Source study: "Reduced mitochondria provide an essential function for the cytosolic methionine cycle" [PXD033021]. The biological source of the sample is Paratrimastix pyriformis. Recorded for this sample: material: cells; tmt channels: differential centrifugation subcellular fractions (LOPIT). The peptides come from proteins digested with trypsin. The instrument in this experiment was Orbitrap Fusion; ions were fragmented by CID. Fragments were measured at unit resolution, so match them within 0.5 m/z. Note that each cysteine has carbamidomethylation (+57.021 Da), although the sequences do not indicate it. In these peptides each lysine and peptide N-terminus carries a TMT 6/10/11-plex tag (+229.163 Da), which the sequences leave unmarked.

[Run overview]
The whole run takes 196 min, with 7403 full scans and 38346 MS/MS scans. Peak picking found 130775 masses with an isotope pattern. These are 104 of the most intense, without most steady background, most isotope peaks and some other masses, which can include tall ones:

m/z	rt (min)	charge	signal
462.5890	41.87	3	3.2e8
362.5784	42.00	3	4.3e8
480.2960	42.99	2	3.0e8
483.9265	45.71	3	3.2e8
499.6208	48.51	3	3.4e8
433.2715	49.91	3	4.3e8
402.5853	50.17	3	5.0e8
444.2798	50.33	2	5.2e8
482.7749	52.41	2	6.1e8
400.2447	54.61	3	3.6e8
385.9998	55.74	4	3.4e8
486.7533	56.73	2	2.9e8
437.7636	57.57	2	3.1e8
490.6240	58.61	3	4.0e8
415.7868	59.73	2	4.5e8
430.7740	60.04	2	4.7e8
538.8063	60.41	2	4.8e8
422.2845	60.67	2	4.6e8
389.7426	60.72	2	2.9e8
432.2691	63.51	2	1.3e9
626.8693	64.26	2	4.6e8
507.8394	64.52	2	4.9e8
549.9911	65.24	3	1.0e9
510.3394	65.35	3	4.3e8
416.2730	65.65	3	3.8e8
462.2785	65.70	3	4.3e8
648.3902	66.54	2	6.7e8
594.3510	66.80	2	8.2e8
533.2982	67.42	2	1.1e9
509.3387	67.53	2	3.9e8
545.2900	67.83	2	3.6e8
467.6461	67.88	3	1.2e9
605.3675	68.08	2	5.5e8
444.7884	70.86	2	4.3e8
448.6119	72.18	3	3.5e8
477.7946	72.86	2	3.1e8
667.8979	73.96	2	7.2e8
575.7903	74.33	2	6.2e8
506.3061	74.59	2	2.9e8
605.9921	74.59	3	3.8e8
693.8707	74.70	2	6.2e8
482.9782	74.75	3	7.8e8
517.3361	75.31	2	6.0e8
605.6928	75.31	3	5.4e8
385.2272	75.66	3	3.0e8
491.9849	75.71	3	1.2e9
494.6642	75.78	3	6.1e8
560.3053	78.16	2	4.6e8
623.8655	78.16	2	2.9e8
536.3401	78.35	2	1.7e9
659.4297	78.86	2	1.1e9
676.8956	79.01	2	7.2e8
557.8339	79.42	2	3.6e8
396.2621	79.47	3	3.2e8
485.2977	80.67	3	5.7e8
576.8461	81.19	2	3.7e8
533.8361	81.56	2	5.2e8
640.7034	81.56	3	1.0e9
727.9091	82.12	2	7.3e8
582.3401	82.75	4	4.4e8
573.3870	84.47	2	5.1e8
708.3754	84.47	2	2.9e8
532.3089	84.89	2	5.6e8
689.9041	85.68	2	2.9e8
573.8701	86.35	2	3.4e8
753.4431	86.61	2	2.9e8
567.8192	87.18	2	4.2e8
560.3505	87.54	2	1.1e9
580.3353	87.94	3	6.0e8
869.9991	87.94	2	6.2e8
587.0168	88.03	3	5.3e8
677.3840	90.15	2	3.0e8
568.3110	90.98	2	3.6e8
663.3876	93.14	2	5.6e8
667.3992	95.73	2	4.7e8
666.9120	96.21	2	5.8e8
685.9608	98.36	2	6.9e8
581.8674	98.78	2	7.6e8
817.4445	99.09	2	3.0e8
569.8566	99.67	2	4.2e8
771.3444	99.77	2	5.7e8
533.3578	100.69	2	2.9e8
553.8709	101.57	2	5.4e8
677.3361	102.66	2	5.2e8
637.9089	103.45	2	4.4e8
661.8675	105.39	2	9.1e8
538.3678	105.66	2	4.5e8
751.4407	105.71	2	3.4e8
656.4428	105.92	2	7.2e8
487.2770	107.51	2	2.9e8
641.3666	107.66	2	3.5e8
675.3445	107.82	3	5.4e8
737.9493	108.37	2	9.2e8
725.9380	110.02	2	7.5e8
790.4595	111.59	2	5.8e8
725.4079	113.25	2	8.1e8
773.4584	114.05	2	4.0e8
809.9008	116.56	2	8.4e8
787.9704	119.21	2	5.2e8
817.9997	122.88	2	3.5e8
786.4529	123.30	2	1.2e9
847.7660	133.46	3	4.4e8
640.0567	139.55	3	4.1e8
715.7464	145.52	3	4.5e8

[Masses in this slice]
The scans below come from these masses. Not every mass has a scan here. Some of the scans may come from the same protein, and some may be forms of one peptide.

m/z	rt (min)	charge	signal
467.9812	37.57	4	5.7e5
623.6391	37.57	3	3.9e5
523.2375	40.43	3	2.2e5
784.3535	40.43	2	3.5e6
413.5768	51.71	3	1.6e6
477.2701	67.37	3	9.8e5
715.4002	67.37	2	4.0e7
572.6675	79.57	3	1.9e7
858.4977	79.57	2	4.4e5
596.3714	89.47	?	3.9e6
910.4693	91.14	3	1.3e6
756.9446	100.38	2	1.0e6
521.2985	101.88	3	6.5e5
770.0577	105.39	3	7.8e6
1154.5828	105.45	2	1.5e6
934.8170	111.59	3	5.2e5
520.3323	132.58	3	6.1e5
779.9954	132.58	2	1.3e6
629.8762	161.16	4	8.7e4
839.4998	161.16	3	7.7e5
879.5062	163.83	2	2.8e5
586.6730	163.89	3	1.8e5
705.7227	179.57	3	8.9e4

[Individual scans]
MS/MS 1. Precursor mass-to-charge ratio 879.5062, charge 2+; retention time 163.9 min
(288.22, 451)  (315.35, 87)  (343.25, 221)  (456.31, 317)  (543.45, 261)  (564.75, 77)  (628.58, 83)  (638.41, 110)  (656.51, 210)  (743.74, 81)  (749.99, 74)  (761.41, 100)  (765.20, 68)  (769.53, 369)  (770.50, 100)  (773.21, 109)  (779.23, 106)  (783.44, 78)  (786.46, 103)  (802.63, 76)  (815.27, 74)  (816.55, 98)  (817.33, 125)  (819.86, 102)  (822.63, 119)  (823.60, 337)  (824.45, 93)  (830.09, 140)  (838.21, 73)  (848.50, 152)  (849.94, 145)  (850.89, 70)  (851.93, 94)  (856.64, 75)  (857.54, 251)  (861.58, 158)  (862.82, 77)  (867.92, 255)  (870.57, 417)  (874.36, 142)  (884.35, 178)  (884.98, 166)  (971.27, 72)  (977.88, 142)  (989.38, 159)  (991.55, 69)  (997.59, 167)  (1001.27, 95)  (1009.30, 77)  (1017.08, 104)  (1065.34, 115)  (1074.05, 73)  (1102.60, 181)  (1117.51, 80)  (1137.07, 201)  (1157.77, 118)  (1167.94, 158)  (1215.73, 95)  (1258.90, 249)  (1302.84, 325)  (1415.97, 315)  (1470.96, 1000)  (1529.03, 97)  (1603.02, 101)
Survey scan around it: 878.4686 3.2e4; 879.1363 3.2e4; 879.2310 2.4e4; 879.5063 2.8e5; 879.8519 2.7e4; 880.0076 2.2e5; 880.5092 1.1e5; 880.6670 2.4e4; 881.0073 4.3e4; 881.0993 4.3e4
Assignments:
- 288.22: y2
- 761.41: y6
- 874.36: y7
- 989.38: y8
- 1102.60: y9
- 1215.73: y10
- 1302.84: y11
- 1415.97: y12
- 343.25: b1
- 456.31: b2
- 543.45: b3
- 656.51: b4
- 769.53: b5
- 997.59: b7
- 1157.77: b8
- 1258.90: b9
- 1470.96: b11
- 857.54: y7-NH3
- 638.41: b4-H2O
- 315.35: a1
- 628.58: a4
- 870.57: precursor-H2O²⁺
- 770.50: b5+i
Top hit: LLSLLDLCTPDLR - 99%
From: Uncharacterized protein (PAPYR_2931, A0ABQ8UPF3)

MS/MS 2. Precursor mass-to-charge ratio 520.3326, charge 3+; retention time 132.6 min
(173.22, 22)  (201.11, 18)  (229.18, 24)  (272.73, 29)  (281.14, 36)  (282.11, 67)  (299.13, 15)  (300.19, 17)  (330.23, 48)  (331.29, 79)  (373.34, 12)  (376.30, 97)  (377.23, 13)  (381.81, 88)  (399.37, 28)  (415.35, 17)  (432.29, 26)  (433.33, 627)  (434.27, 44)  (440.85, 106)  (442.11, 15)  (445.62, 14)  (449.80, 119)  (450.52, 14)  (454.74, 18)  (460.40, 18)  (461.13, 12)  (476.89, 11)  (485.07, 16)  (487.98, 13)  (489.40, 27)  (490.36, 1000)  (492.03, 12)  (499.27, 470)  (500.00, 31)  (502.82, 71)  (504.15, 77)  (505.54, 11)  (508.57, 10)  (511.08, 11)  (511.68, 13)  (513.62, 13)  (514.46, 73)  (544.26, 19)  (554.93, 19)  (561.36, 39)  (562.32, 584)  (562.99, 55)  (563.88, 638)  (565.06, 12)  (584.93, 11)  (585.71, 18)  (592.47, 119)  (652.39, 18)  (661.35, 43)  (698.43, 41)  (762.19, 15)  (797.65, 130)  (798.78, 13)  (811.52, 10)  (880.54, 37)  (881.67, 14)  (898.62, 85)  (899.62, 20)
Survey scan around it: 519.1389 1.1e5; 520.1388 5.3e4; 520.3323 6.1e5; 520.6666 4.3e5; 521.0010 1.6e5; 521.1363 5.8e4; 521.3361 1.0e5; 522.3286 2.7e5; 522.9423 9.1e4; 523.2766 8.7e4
Assignments:
- 376.30: y1
- 433.33: y2
- 562.32: y3
- 661.35: y4
- 331.29: y4²⁺
- 381.81: y5²⁺
- 698.43: b4
- 797.65: b5
- 399.37: b5²⁺
- 898.62: b6
- 449.80: b6²⁺
- 499.27: b7²⁺
- 563.88: b8²⁺
- 592.47: b9²⁺
- 880.54: b6-H2O
- 440.85: b6-H2O²⁺
- 490.36: b7-H2O²⁺
- 514.46: precursor-H2O³⁺
- 377.23: y1+i
- 434.27: y2+i
- 798.78: b5+i
- 881.67: b6-H2O+i
- 899.62: b6+i
Top hit: LLELVTVEGK - 99%
From: RanBD1 domain-containing protein (PAPYR_7773, A0ABQ8UEI1)

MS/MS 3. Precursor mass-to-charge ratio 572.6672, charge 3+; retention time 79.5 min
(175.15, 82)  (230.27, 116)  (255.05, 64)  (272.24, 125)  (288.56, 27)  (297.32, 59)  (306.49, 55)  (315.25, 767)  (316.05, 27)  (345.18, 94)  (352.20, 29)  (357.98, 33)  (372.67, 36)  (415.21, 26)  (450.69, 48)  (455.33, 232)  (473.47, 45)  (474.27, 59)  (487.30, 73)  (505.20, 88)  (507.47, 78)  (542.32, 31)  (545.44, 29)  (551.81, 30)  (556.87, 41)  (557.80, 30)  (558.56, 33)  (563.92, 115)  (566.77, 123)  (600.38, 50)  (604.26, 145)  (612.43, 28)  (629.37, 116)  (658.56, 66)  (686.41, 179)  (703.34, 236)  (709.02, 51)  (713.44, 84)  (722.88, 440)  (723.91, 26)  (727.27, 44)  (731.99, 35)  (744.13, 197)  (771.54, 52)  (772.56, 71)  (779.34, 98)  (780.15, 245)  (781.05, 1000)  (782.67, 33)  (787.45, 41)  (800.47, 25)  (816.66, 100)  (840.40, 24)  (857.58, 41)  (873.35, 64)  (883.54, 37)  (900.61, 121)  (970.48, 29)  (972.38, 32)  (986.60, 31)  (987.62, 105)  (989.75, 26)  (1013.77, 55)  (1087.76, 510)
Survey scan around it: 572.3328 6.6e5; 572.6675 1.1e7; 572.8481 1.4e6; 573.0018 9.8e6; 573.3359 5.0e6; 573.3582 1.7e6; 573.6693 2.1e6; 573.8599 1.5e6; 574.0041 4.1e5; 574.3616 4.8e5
Assignments:
- 175.15: y1
- 272.24: y2
- 629.37: y3
- 315.25: y3²⁺
- 372.67: y4²⁺
- 900.61: y6
- 450.69: y6²⁺
- 507.47: y7²⁺
- 556.87: y8²⁺
- 686.41: y10²⁺
- 345.18: b1
- 505.20: b2
- 604.26: b3
- 703.34: b4
- 722.88: b9²⁺
- 771.54: b10²⁺
- 612.43: y3-NH3
- 883.54: y6-NH3
- 566.77: precursor-H2O³⁺
Top hit: DCVVLGVDKPR - 99%
From: Proteasome subunit alpha type-3 (PAPYR_10612, A0ABQ8U9T7)

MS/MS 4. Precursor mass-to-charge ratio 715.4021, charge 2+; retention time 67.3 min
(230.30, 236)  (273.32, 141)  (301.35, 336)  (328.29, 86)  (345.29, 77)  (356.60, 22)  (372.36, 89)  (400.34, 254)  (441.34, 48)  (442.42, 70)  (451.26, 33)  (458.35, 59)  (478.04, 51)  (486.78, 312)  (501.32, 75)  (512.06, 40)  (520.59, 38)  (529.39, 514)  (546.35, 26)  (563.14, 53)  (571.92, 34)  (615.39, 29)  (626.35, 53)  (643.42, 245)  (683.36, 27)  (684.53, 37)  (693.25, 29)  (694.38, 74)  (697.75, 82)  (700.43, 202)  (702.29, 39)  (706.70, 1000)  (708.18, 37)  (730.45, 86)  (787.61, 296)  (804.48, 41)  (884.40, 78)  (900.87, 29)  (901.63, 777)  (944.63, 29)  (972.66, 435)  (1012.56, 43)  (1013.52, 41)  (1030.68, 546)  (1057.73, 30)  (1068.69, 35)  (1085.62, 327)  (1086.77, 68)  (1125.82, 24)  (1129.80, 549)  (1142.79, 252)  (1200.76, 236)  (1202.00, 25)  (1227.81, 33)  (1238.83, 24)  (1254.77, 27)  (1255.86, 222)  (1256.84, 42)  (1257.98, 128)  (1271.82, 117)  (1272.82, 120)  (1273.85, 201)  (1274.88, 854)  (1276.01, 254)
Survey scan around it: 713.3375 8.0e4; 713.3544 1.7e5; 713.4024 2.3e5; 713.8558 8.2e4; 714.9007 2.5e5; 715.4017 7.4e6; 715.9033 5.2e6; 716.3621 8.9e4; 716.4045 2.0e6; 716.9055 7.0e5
Assignments:
- 345.29: y3
- 458.35: y4
- 700.43: y7
- 901.63: y9
- 1030.68: y10
- 1129.80: y11
- 301.35: b1
- 400.34: b2
- 730.45: b5
- 972.66: b8
- 1085.62: b9
- 1142.79: b10
- 1255.86: b11
- 328.29: y3-NH3
- 441.34: y4-NH3
- 1012.56: y10-H2O
- 1068.69: b9-NH3
- 1125.82: b10-NH3
- 1238.83: b11-NH3
- 273.32: a1
- 372.36: a2
- 501.32: a3
- 615.39: a4
- 944.63: a8
- 1057.73: a9
- 1227.81: a11
- 529.39: y5 or b3
- 643.42: b4 or y6
- 787.61: y8 or b6
- 706.70: precursor-H2O²⁺
- 1086.77: b9+i
- 1256.84: b11+i
Top hit: AVENSGNAIGIR - 99%
From: Proteasome subunit alpha type-3 (PAPYR_10612, A0ABQ8U9T7)

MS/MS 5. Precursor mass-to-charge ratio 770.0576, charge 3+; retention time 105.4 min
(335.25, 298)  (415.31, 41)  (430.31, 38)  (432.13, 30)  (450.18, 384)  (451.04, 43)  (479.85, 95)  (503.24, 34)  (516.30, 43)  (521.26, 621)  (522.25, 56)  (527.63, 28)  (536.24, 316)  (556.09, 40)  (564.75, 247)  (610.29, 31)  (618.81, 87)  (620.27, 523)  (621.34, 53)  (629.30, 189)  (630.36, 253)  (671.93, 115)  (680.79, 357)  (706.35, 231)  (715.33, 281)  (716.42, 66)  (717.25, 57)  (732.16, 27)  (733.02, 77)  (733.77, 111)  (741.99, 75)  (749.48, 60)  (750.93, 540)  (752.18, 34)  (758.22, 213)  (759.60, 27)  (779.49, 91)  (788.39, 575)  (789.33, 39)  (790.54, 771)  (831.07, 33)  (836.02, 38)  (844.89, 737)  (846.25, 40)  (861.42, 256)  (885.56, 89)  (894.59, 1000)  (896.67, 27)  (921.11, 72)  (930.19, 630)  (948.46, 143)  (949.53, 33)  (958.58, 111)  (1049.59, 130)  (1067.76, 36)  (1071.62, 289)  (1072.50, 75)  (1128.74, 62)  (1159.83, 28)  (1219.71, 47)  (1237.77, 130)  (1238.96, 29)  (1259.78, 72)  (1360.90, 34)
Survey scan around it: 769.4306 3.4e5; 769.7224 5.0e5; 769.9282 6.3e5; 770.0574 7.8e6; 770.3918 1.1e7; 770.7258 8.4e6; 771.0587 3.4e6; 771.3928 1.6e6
Assignments:
- 335.25: y2
- 450.18: y3
- 521.26: y4
- 620.27: y5
- 790.54: y7
- 861.42: y8
- 948.46: y9
- 1049.59: y10
- 1237.77: y12
- 733.02: y14²⁺
- 415.31: b2
- 516.30: b3
- 629.30: b4
- 958.58: b7
- 479.85: b7²⁺
- 1071.62: b8
- 1128.74: b9
- 1259.78: b10
- 630.36: b10²⁺
- 1360.90: b11
- 680.79: b11²⁺
- 788.39: b14²⁺
- 844.89: b15²⁺
- 894.59: b16²⁺
- 930.19: b17²⁺
- 1067.76: b19²⁺
- 432.13: y3-H2O
- 503.24: y4-H2O
- 671.93: b11-H2O²⁺
- 750.93: b13-H2O²⁺
- 779.49: b14-H2O²⁺
- 836.02: b15-H2O²⁺
- 885.56: b16-H2O²⁺
- 921.11: b17-H2O²⁺
- 715.33: y6-H2O or b12-H2O²⁺
- 451.04: y3+i
- 522.25: y4+i
- 949.53: y9+i
- 1072.50: b8+i
- 1238.96: y12+i
Top hit: NATLSQNIGMTSAGLVADCR - 99%
From: Proteasome subunit alpha type-3 (PAPYR_10612, A0ABQ8U9T7)

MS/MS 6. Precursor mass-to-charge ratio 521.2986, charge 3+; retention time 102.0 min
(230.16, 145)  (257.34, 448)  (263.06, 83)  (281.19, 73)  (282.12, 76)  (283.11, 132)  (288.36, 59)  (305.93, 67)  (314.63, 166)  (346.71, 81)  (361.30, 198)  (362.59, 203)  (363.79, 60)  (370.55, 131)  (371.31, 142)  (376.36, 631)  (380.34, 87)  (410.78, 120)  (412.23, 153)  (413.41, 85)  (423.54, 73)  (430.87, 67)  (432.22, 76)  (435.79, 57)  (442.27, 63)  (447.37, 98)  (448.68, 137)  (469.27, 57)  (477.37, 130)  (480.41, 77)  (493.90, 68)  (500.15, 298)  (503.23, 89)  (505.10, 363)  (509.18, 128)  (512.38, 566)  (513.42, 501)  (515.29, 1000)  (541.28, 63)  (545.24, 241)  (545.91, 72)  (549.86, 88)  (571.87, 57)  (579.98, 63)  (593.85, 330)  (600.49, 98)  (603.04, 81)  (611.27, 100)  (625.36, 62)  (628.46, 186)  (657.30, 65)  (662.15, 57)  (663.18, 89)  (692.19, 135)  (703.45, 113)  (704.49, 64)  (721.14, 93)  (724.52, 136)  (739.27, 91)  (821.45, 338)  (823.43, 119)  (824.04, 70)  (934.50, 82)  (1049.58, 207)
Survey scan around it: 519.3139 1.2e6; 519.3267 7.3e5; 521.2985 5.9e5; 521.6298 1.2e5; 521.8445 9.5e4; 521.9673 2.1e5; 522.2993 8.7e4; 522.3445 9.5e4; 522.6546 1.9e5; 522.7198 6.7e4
Assignments:
- 376.36: y1
- 513.42: y2
- 257.34: y2²⁺
- 628.46: y3
- 371.31: y4²⁺
- 435.79: y5²⁺
- 361.30: b1
- 432.22: b2
- 545.24: b3
- 346.71: b4²⁺
- 821.45: b5
- 934.50: b6
- 1049.58: b7
- 593.85: b8²⁺
- 515.29: precursor-H2O³⁺
Top hit: MAIFEIDHK - 99%
From: Flagellar associated protein (PAPYR_4314, A0ABQ8UMR4)

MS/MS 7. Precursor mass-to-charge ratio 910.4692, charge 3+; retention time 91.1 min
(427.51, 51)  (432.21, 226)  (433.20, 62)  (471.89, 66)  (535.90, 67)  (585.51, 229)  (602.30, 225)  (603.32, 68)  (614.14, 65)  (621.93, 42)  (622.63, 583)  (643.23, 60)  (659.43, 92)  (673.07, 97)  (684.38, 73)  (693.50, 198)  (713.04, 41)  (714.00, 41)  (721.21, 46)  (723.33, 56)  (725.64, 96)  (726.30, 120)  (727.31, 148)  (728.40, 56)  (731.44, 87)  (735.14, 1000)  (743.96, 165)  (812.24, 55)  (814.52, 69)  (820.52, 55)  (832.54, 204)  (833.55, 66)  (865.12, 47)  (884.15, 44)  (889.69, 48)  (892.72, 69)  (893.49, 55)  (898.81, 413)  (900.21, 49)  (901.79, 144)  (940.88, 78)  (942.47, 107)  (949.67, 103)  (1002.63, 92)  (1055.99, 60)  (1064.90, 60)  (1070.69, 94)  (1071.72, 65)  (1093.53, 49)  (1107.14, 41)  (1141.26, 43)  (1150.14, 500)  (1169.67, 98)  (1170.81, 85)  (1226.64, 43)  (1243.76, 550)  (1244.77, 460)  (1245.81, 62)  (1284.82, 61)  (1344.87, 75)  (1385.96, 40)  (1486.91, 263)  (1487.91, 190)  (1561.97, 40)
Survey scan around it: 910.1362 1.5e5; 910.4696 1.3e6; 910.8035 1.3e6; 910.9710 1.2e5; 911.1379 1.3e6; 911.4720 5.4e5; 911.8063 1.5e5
Assignments:
- 432.21: y3
- 602.30: y5
- 731.44: y6
- 832.54: y7
- 1002.63: y9
- 1243.76: y12
- 622.63: y12²⁺
- 1344.87: y13
- 673.07: y13²⁺
- 723.33: y14²⁺
- 727.31: b4
- 942.47: b7
- 1070.69: b8
- 1169.67: b9
- 1284.82: b10
- 1385.96: b11
- 693.50: b11²⁺
- 1486.91: b12
- 743.96: b12²⁺
- 1226.64: y12-NH3
- 735.14: b12-H2O²⁺
- 884.15: b16-H2O²⁺
- 585.51: b9²⁺ or y5-NH3
- 949.67: b17²⁺ or y19-H2O²⁺
- 433.20: y3+i
- 603.32: y5+i
- 728.40: b4+i
- 833.55: y7+i
- 1071.72: b8+i
- 1170.81: b9+i
- 1244.77: y12+i
- 1487.91: b12+i
Top hit: QQQLSGAQVDTTPGSGITEGIQER - 99%
From: Peroxisomal assembly protein PEX3 (PAPYR_5495, A0ABQ8UHP2)

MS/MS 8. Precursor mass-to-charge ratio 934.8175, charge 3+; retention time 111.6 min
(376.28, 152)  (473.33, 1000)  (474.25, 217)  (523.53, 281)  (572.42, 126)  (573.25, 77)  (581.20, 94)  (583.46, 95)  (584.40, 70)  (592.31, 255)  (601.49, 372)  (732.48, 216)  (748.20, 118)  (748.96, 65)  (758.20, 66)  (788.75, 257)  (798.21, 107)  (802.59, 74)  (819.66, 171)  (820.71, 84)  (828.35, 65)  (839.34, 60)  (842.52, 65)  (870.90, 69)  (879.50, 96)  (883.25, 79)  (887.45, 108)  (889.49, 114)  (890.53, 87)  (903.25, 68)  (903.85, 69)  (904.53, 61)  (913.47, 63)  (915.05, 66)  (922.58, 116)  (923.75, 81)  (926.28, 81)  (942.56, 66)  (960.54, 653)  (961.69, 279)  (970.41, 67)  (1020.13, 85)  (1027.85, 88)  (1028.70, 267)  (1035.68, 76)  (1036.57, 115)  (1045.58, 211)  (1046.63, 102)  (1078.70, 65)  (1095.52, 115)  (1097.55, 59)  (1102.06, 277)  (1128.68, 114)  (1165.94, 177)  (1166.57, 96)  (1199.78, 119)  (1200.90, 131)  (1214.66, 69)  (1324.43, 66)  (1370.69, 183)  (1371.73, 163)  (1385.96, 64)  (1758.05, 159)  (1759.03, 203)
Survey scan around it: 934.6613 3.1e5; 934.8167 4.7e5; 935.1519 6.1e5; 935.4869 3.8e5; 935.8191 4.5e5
Assignments:
- 376.28: y1
- 473.33: y2
- 601.49: y3
- 819.66: y5
- 1045.58: y7
- 523.53: y7²⁺
- 592.31: b4
- 889.49: b7
- 960.54: b8
- 1128.68: b10
- 1199.78: b11
- 1385.96: b13
- 758.20: b14²⁺
- 1758.05: b16
- 879.50: b16²⁺
- 1165.94: b21²⁺
- 583.46: y3-H2O
- 942.56: b8-H2O
- 474.25: y2+i
- 820.71: y5+i
- 961.69: b8+i
- 1046.63: y7+i
- 1759.03: b16+i
Top hit: SFGAPVTAPAAGEEENPEAFQPK - 99%
From: RanBD1 domain-containing protein (PAPYR_7773, A0ABQ8UEI1)

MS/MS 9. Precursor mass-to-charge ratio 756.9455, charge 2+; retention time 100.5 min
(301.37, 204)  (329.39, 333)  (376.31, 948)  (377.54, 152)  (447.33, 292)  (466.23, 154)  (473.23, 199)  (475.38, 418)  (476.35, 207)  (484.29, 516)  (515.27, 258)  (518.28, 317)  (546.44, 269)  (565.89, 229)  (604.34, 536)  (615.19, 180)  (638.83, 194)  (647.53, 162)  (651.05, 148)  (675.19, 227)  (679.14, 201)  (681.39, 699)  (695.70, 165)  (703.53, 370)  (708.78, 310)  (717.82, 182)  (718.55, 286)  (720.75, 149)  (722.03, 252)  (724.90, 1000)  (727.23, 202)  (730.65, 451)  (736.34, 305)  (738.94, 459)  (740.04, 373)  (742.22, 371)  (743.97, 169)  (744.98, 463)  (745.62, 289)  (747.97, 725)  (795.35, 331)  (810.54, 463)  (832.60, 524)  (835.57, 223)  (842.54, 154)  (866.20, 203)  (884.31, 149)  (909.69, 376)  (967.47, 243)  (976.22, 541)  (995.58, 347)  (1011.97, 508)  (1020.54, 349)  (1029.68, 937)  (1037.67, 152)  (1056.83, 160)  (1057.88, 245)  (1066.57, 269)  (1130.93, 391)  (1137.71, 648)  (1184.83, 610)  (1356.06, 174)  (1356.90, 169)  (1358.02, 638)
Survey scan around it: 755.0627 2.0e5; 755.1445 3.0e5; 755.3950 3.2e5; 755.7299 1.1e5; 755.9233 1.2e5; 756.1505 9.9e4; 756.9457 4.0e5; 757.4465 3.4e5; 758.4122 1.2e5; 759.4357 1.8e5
Assignments:
- 376.31: y1
- 447.33: y2
- 681.39: y4
- 810.54: y5
- 909.69: y6
- 1037.67: y7
- 1184.83: y8
- 329.39: b1
- 476.35: b2
- 604.34: b3
- 703.53: b4
- 832.60: b5
- 995.58: b6
- 1066.57: b7
- 1137.71: b8
- 301.37: a1
- 747.97: precursor-H2O²⁺
Top hit: VFQVEYAAK - 99%
From: Proteasome subunit alpha type-3 (PAPYR_10612, A0ABQ8U9T7)

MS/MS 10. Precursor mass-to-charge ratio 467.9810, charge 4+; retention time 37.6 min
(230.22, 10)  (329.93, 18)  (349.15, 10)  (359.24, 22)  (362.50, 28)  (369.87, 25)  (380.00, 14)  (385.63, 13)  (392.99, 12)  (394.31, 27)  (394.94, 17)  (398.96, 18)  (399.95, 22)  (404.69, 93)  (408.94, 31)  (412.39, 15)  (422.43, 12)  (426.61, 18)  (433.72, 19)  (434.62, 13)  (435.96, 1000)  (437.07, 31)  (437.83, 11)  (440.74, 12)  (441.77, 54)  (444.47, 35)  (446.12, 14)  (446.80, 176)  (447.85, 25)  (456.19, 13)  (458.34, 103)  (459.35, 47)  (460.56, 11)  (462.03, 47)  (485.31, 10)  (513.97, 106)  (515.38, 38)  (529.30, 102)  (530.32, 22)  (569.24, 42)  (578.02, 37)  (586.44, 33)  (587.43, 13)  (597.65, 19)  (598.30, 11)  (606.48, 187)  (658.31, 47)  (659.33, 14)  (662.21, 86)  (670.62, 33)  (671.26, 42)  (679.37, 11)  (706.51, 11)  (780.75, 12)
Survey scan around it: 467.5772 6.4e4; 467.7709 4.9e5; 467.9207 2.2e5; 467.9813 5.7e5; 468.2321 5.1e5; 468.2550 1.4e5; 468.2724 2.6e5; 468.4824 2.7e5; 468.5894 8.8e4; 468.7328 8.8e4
Assignments:
- 513.97: y8²⁺
- 578.02: y9²⁺
- 404.69: y10³⁺
- 359.24: b1
- 458.34: b2
- 529.30: b3
- 606.48: y10²⁺ or b9²⁺
- 662.21: y11-H2O²⁺ or y11-NH3²⁺
- 530.32: b3+i
Top hit: EVAEGQCAHHFQAR - 98%
From: Flagellar associated protein (PAPYR_4314, A0ABQ8UMR4)

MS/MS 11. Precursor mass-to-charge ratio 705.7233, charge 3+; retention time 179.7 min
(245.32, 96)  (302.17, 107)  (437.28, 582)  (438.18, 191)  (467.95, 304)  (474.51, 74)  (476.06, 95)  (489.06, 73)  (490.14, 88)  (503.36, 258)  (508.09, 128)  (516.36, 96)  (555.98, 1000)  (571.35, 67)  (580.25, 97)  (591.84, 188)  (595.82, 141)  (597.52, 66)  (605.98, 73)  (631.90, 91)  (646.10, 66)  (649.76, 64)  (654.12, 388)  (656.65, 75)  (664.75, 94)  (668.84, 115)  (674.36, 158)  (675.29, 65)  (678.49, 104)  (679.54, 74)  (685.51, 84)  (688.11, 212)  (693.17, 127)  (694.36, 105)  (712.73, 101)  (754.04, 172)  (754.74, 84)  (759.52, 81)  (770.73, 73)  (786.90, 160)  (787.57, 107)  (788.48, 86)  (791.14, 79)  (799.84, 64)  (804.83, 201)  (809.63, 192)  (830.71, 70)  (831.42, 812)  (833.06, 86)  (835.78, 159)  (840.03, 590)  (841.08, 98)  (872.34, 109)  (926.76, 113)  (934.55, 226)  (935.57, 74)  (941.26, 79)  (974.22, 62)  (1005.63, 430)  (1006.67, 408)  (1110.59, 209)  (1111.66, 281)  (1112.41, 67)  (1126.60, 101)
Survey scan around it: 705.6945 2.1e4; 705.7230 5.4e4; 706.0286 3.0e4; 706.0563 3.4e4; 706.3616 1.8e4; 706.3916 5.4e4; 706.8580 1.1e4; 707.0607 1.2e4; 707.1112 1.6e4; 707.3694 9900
Assignments:
- 437.28: y4
- 1110.59: y11
- 555.98: y11²⁺
- 664.75: y13²⁺
- 786.90: y15²⁺
- 674.36: b4
- 787.57: b5
- 934.55: b6
- 467.95: b6²⁺
- 1005.63: b7
- 580.25: b9²⁺
- 654.12: b10²⁺
- 840.03: b14²⁺
- 571.35: b9-H2O²⁺
- 759.52: a5
- 438.18: y4+i
- 675.29: b4+i
- 935.57: b6+i
Top hit: LSLMLFAPGFVDSAPLAH - 90%
From: Peroxisomal assembly protein PEX3 (PAPYR_5495, A0ABQ8UHP2)

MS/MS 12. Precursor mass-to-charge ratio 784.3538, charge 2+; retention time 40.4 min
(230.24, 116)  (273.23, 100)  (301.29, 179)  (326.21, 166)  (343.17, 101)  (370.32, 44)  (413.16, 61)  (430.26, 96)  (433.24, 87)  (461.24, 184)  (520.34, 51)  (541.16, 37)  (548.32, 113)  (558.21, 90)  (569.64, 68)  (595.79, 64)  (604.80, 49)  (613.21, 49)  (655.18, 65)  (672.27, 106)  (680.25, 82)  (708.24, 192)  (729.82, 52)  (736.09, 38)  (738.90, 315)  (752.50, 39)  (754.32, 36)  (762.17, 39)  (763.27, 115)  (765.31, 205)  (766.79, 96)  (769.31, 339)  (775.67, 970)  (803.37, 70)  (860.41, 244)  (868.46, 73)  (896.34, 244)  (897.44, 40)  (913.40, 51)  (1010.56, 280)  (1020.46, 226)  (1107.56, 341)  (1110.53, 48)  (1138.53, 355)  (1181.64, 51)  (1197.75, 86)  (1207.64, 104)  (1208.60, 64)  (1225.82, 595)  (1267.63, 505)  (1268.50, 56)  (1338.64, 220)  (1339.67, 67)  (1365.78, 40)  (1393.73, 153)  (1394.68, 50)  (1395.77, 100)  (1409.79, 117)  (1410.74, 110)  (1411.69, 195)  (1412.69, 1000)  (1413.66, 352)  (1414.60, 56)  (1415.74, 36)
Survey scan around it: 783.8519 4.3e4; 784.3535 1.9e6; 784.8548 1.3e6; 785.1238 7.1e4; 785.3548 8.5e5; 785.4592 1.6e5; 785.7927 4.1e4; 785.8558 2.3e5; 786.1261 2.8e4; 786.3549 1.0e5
Assignments:
- 343.17: y3
- 430.26: y4
- 558.21: y5
- 672.27: y6
- 803.37: y7
- 860.41: y8
- 1020.46: y9
- 1107.56: y10
- 1267.63: y11
- 301.29: b1
- 461.24: b2
- 548.32: b3
- 708.24: b4
- 765.31: b5
- 896.34: b6
- 1010.56: b7
- 1138.53: b8
- 1225.82: b9
- 1393.73: b11
- 326.21: y3-NH3
- 413.16: y4-NH3
- 1207.64: b9-H2O
- 273.23: a1
- 433.24: a2
- 520.34: a3
- 680.25: a4
- 868.46: a6
- 1110.53: a8
- 1365.78: a11
- 775.67: precursor-H2O²⁺
- 897.44: b6+i
- 1268.50: y11+i
- 1394.68: b11+i
Top hit: ACSCGMNQSPAR - 99%
From: Proteasome subunit alpha type-3 (PAPYR_10612, A0ABQ8U9T7)

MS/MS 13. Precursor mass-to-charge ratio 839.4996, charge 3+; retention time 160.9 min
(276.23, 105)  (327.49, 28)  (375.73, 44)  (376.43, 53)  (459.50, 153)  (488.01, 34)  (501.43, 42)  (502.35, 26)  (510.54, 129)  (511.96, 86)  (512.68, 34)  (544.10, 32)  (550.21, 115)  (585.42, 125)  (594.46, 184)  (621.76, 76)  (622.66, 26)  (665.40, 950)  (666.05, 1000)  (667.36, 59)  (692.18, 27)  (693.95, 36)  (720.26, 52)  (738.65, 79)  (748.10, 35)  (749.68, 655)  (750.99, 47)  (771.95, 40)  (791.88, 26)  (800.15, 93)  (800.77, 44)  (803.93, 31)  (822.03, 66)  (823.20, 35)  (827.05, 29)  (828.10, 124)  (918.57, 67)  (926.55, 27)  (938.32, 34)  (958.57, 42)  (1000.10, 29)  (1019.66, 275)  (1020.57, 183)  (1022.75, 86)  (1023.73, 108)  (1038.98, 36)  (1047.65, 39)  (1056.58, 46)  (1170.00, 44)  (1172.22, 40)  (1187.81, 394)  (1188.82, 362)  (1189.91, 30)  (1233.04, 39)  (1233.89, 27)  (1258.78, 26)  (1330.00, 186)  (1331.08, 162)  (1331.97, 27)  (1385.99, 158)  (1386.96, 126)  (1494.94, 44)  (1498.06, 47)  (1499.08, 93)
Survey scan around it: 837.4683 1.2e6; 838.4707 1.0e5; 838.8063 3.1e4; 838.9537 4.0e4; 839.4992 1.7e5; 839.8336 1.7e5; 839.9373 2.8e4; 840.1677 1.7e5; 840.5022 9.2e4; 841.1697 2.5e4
Assignments:
- 1022.75: y9
- 511.96: y9²⁺
- 1233.04: y11
- 1330.00: y12
- 665.40: y12²⁺
- 1498.06: y14
- 749.68: y14²⁺
- 800.15: y15²⁺
- 459.50: b3
- 918.57: b8
- 1019.66: b9
- 510.54: b9²⁺
- 1187.81: b11
- 594.46: b11²⁺
- 1494.94: b14
- 748.10: b14²⁺
- 585.42: b11-H2O²⁺
- 1020.57: b9+i
- 1188.82: b11+i
- 1233.89: y11+i
- 1331.08: y12+i
Top hit: GTAPPPPATPAPPLPPVLQSLLR - 90%
From: Peroxisomal assembly protein PEX3 (PAPYR_5495, A0ABQ8UHP2)

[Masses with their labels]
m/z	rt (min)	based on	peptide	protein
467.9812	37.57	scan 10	EVAEGQCAHHFQAR	Flagellar associated protein (A0ABQ8UMR4)
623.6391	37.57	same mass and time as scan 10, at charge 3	EVAEGQCAHHFQAR	Flagellar associated protein (A0ABQ8UMR4)
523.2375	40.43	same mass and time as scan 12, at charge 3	ACSCGMNQSPAR	Proteasome subunit alpha type-3 (A0ABQ8U9T7)
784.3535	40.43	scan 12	ACSCGMNQSPAR	Proteasome subunit alpha type-3 (A0ABQ8U9T7)
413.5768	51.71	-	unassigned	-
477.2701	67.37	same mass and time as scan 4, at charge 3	AVENSGNAIGIR	Proteasome subunit alpha type-3 (A0ABQ8U9T7)
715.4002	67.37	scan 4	AVENSGNAIGIR	Proteasome subunit alpha type-3 (A0ABQ8U9T7)
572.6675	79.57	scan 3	DCVVLGVDKPR	Proteasome subunit alpha type-3 (A0ABQ8U9T7)
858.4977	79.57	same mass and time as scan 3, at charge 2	DCVVLGVDKPR	Proteasome subunit alpha type-3 (A0ABQ8U9T7)
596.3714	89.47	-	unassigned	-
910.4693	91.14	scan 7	QQQLSGAQVDTTPGSGITEGIQER	Peroxisomal assembly protein PEX3 (A0ABQ8UHP2)
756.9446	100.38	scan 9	VFQVEYAAK	Proteasome subunit alpha type-3 (A0ABQ8U9T7)
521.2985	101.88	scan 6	MAIFEIDHK	Flagellar associated protein (A0ABQ8UMR4)
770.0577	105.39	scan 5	NATLSQNIGMTSAGLVADCR	Proteasome subunit alpha type-3 (A0ABQ8U9T7)
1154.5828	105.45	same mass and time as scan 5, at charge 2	NATLSQNIGMTSAGLVADCR	Proteasome subunit alpha type-3 (A0ABQ8U9T7)
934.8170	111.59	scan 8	SFGAPVTAPAAGEEENPEAFQPK	RanBD1 domain-containing protein (A0ABQ8UEI1)
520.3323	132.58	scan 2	LLELVTVEGK	RanBD1 domain-containing protein (A0ABQ8UEI1)
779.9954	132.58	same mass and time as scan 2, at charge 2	LLELVTVEGK	RanBD1 domain-containing protein (A0ABQ8UEI1)
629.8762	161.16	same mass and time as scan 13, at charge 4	GTAPPPPATPAPPLPPVLQSLLR	Peroxisomal assembly protein PEX3 (A0ABQ8UHP2)
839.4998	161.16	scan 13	GTAPPPPATPAPPLPPVLQSLLR	Peroxisomal assembly protein PEX3 (A0ABQ8UHP2)
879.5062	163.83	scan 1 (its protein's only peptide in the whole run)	LLSLLDLCTPDLR	Uncharacterized protein (A0ABQ8UPF3) (rests on one peptide)
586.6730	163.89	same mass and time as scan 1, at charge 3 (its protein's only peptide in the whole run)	LLSLLDLCTPDLR	Uncharacterized protein (A0ABQ8UPF3) (rests on one peptide)
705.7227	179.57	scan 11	LSLMLFAPGFVDSAPLAH	Peroxisomal assembly protein PEX3 (A0ABQ8UHP2)

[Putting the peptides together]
- Scans 2 and 8: 2 peptides of RanBD1 domain-containing protein (PAPYR_7773, A0ABQ8UEI1). These scans cover residues 274-296 and 330-339 of its 474 residues.
- Scans 3, 4, 5, 9 and 12: 5 peptides of Proteasome subunit alpha type-3 (PAPYR_10612, A0ABQ8U9T7). These scans cover residues 22-42, 45-55, 67-86 and 164-175 of its 251 residues.
- Scans 6 and 10: 2 peptides of Flagellar associated protein (PAPYR_4314, A0ABQ8UMR4). These scans cover residues 297-305 and 565-578 of its 657 residues.
- Scans 7, 11 and 13: 3 peptides of Peroxisomal assembly protein PEX3 (PAPYR_5495, A0ABQ8UHP2). These scans cover residues 140-163, 287-309 and 407-424 of its 424 residues.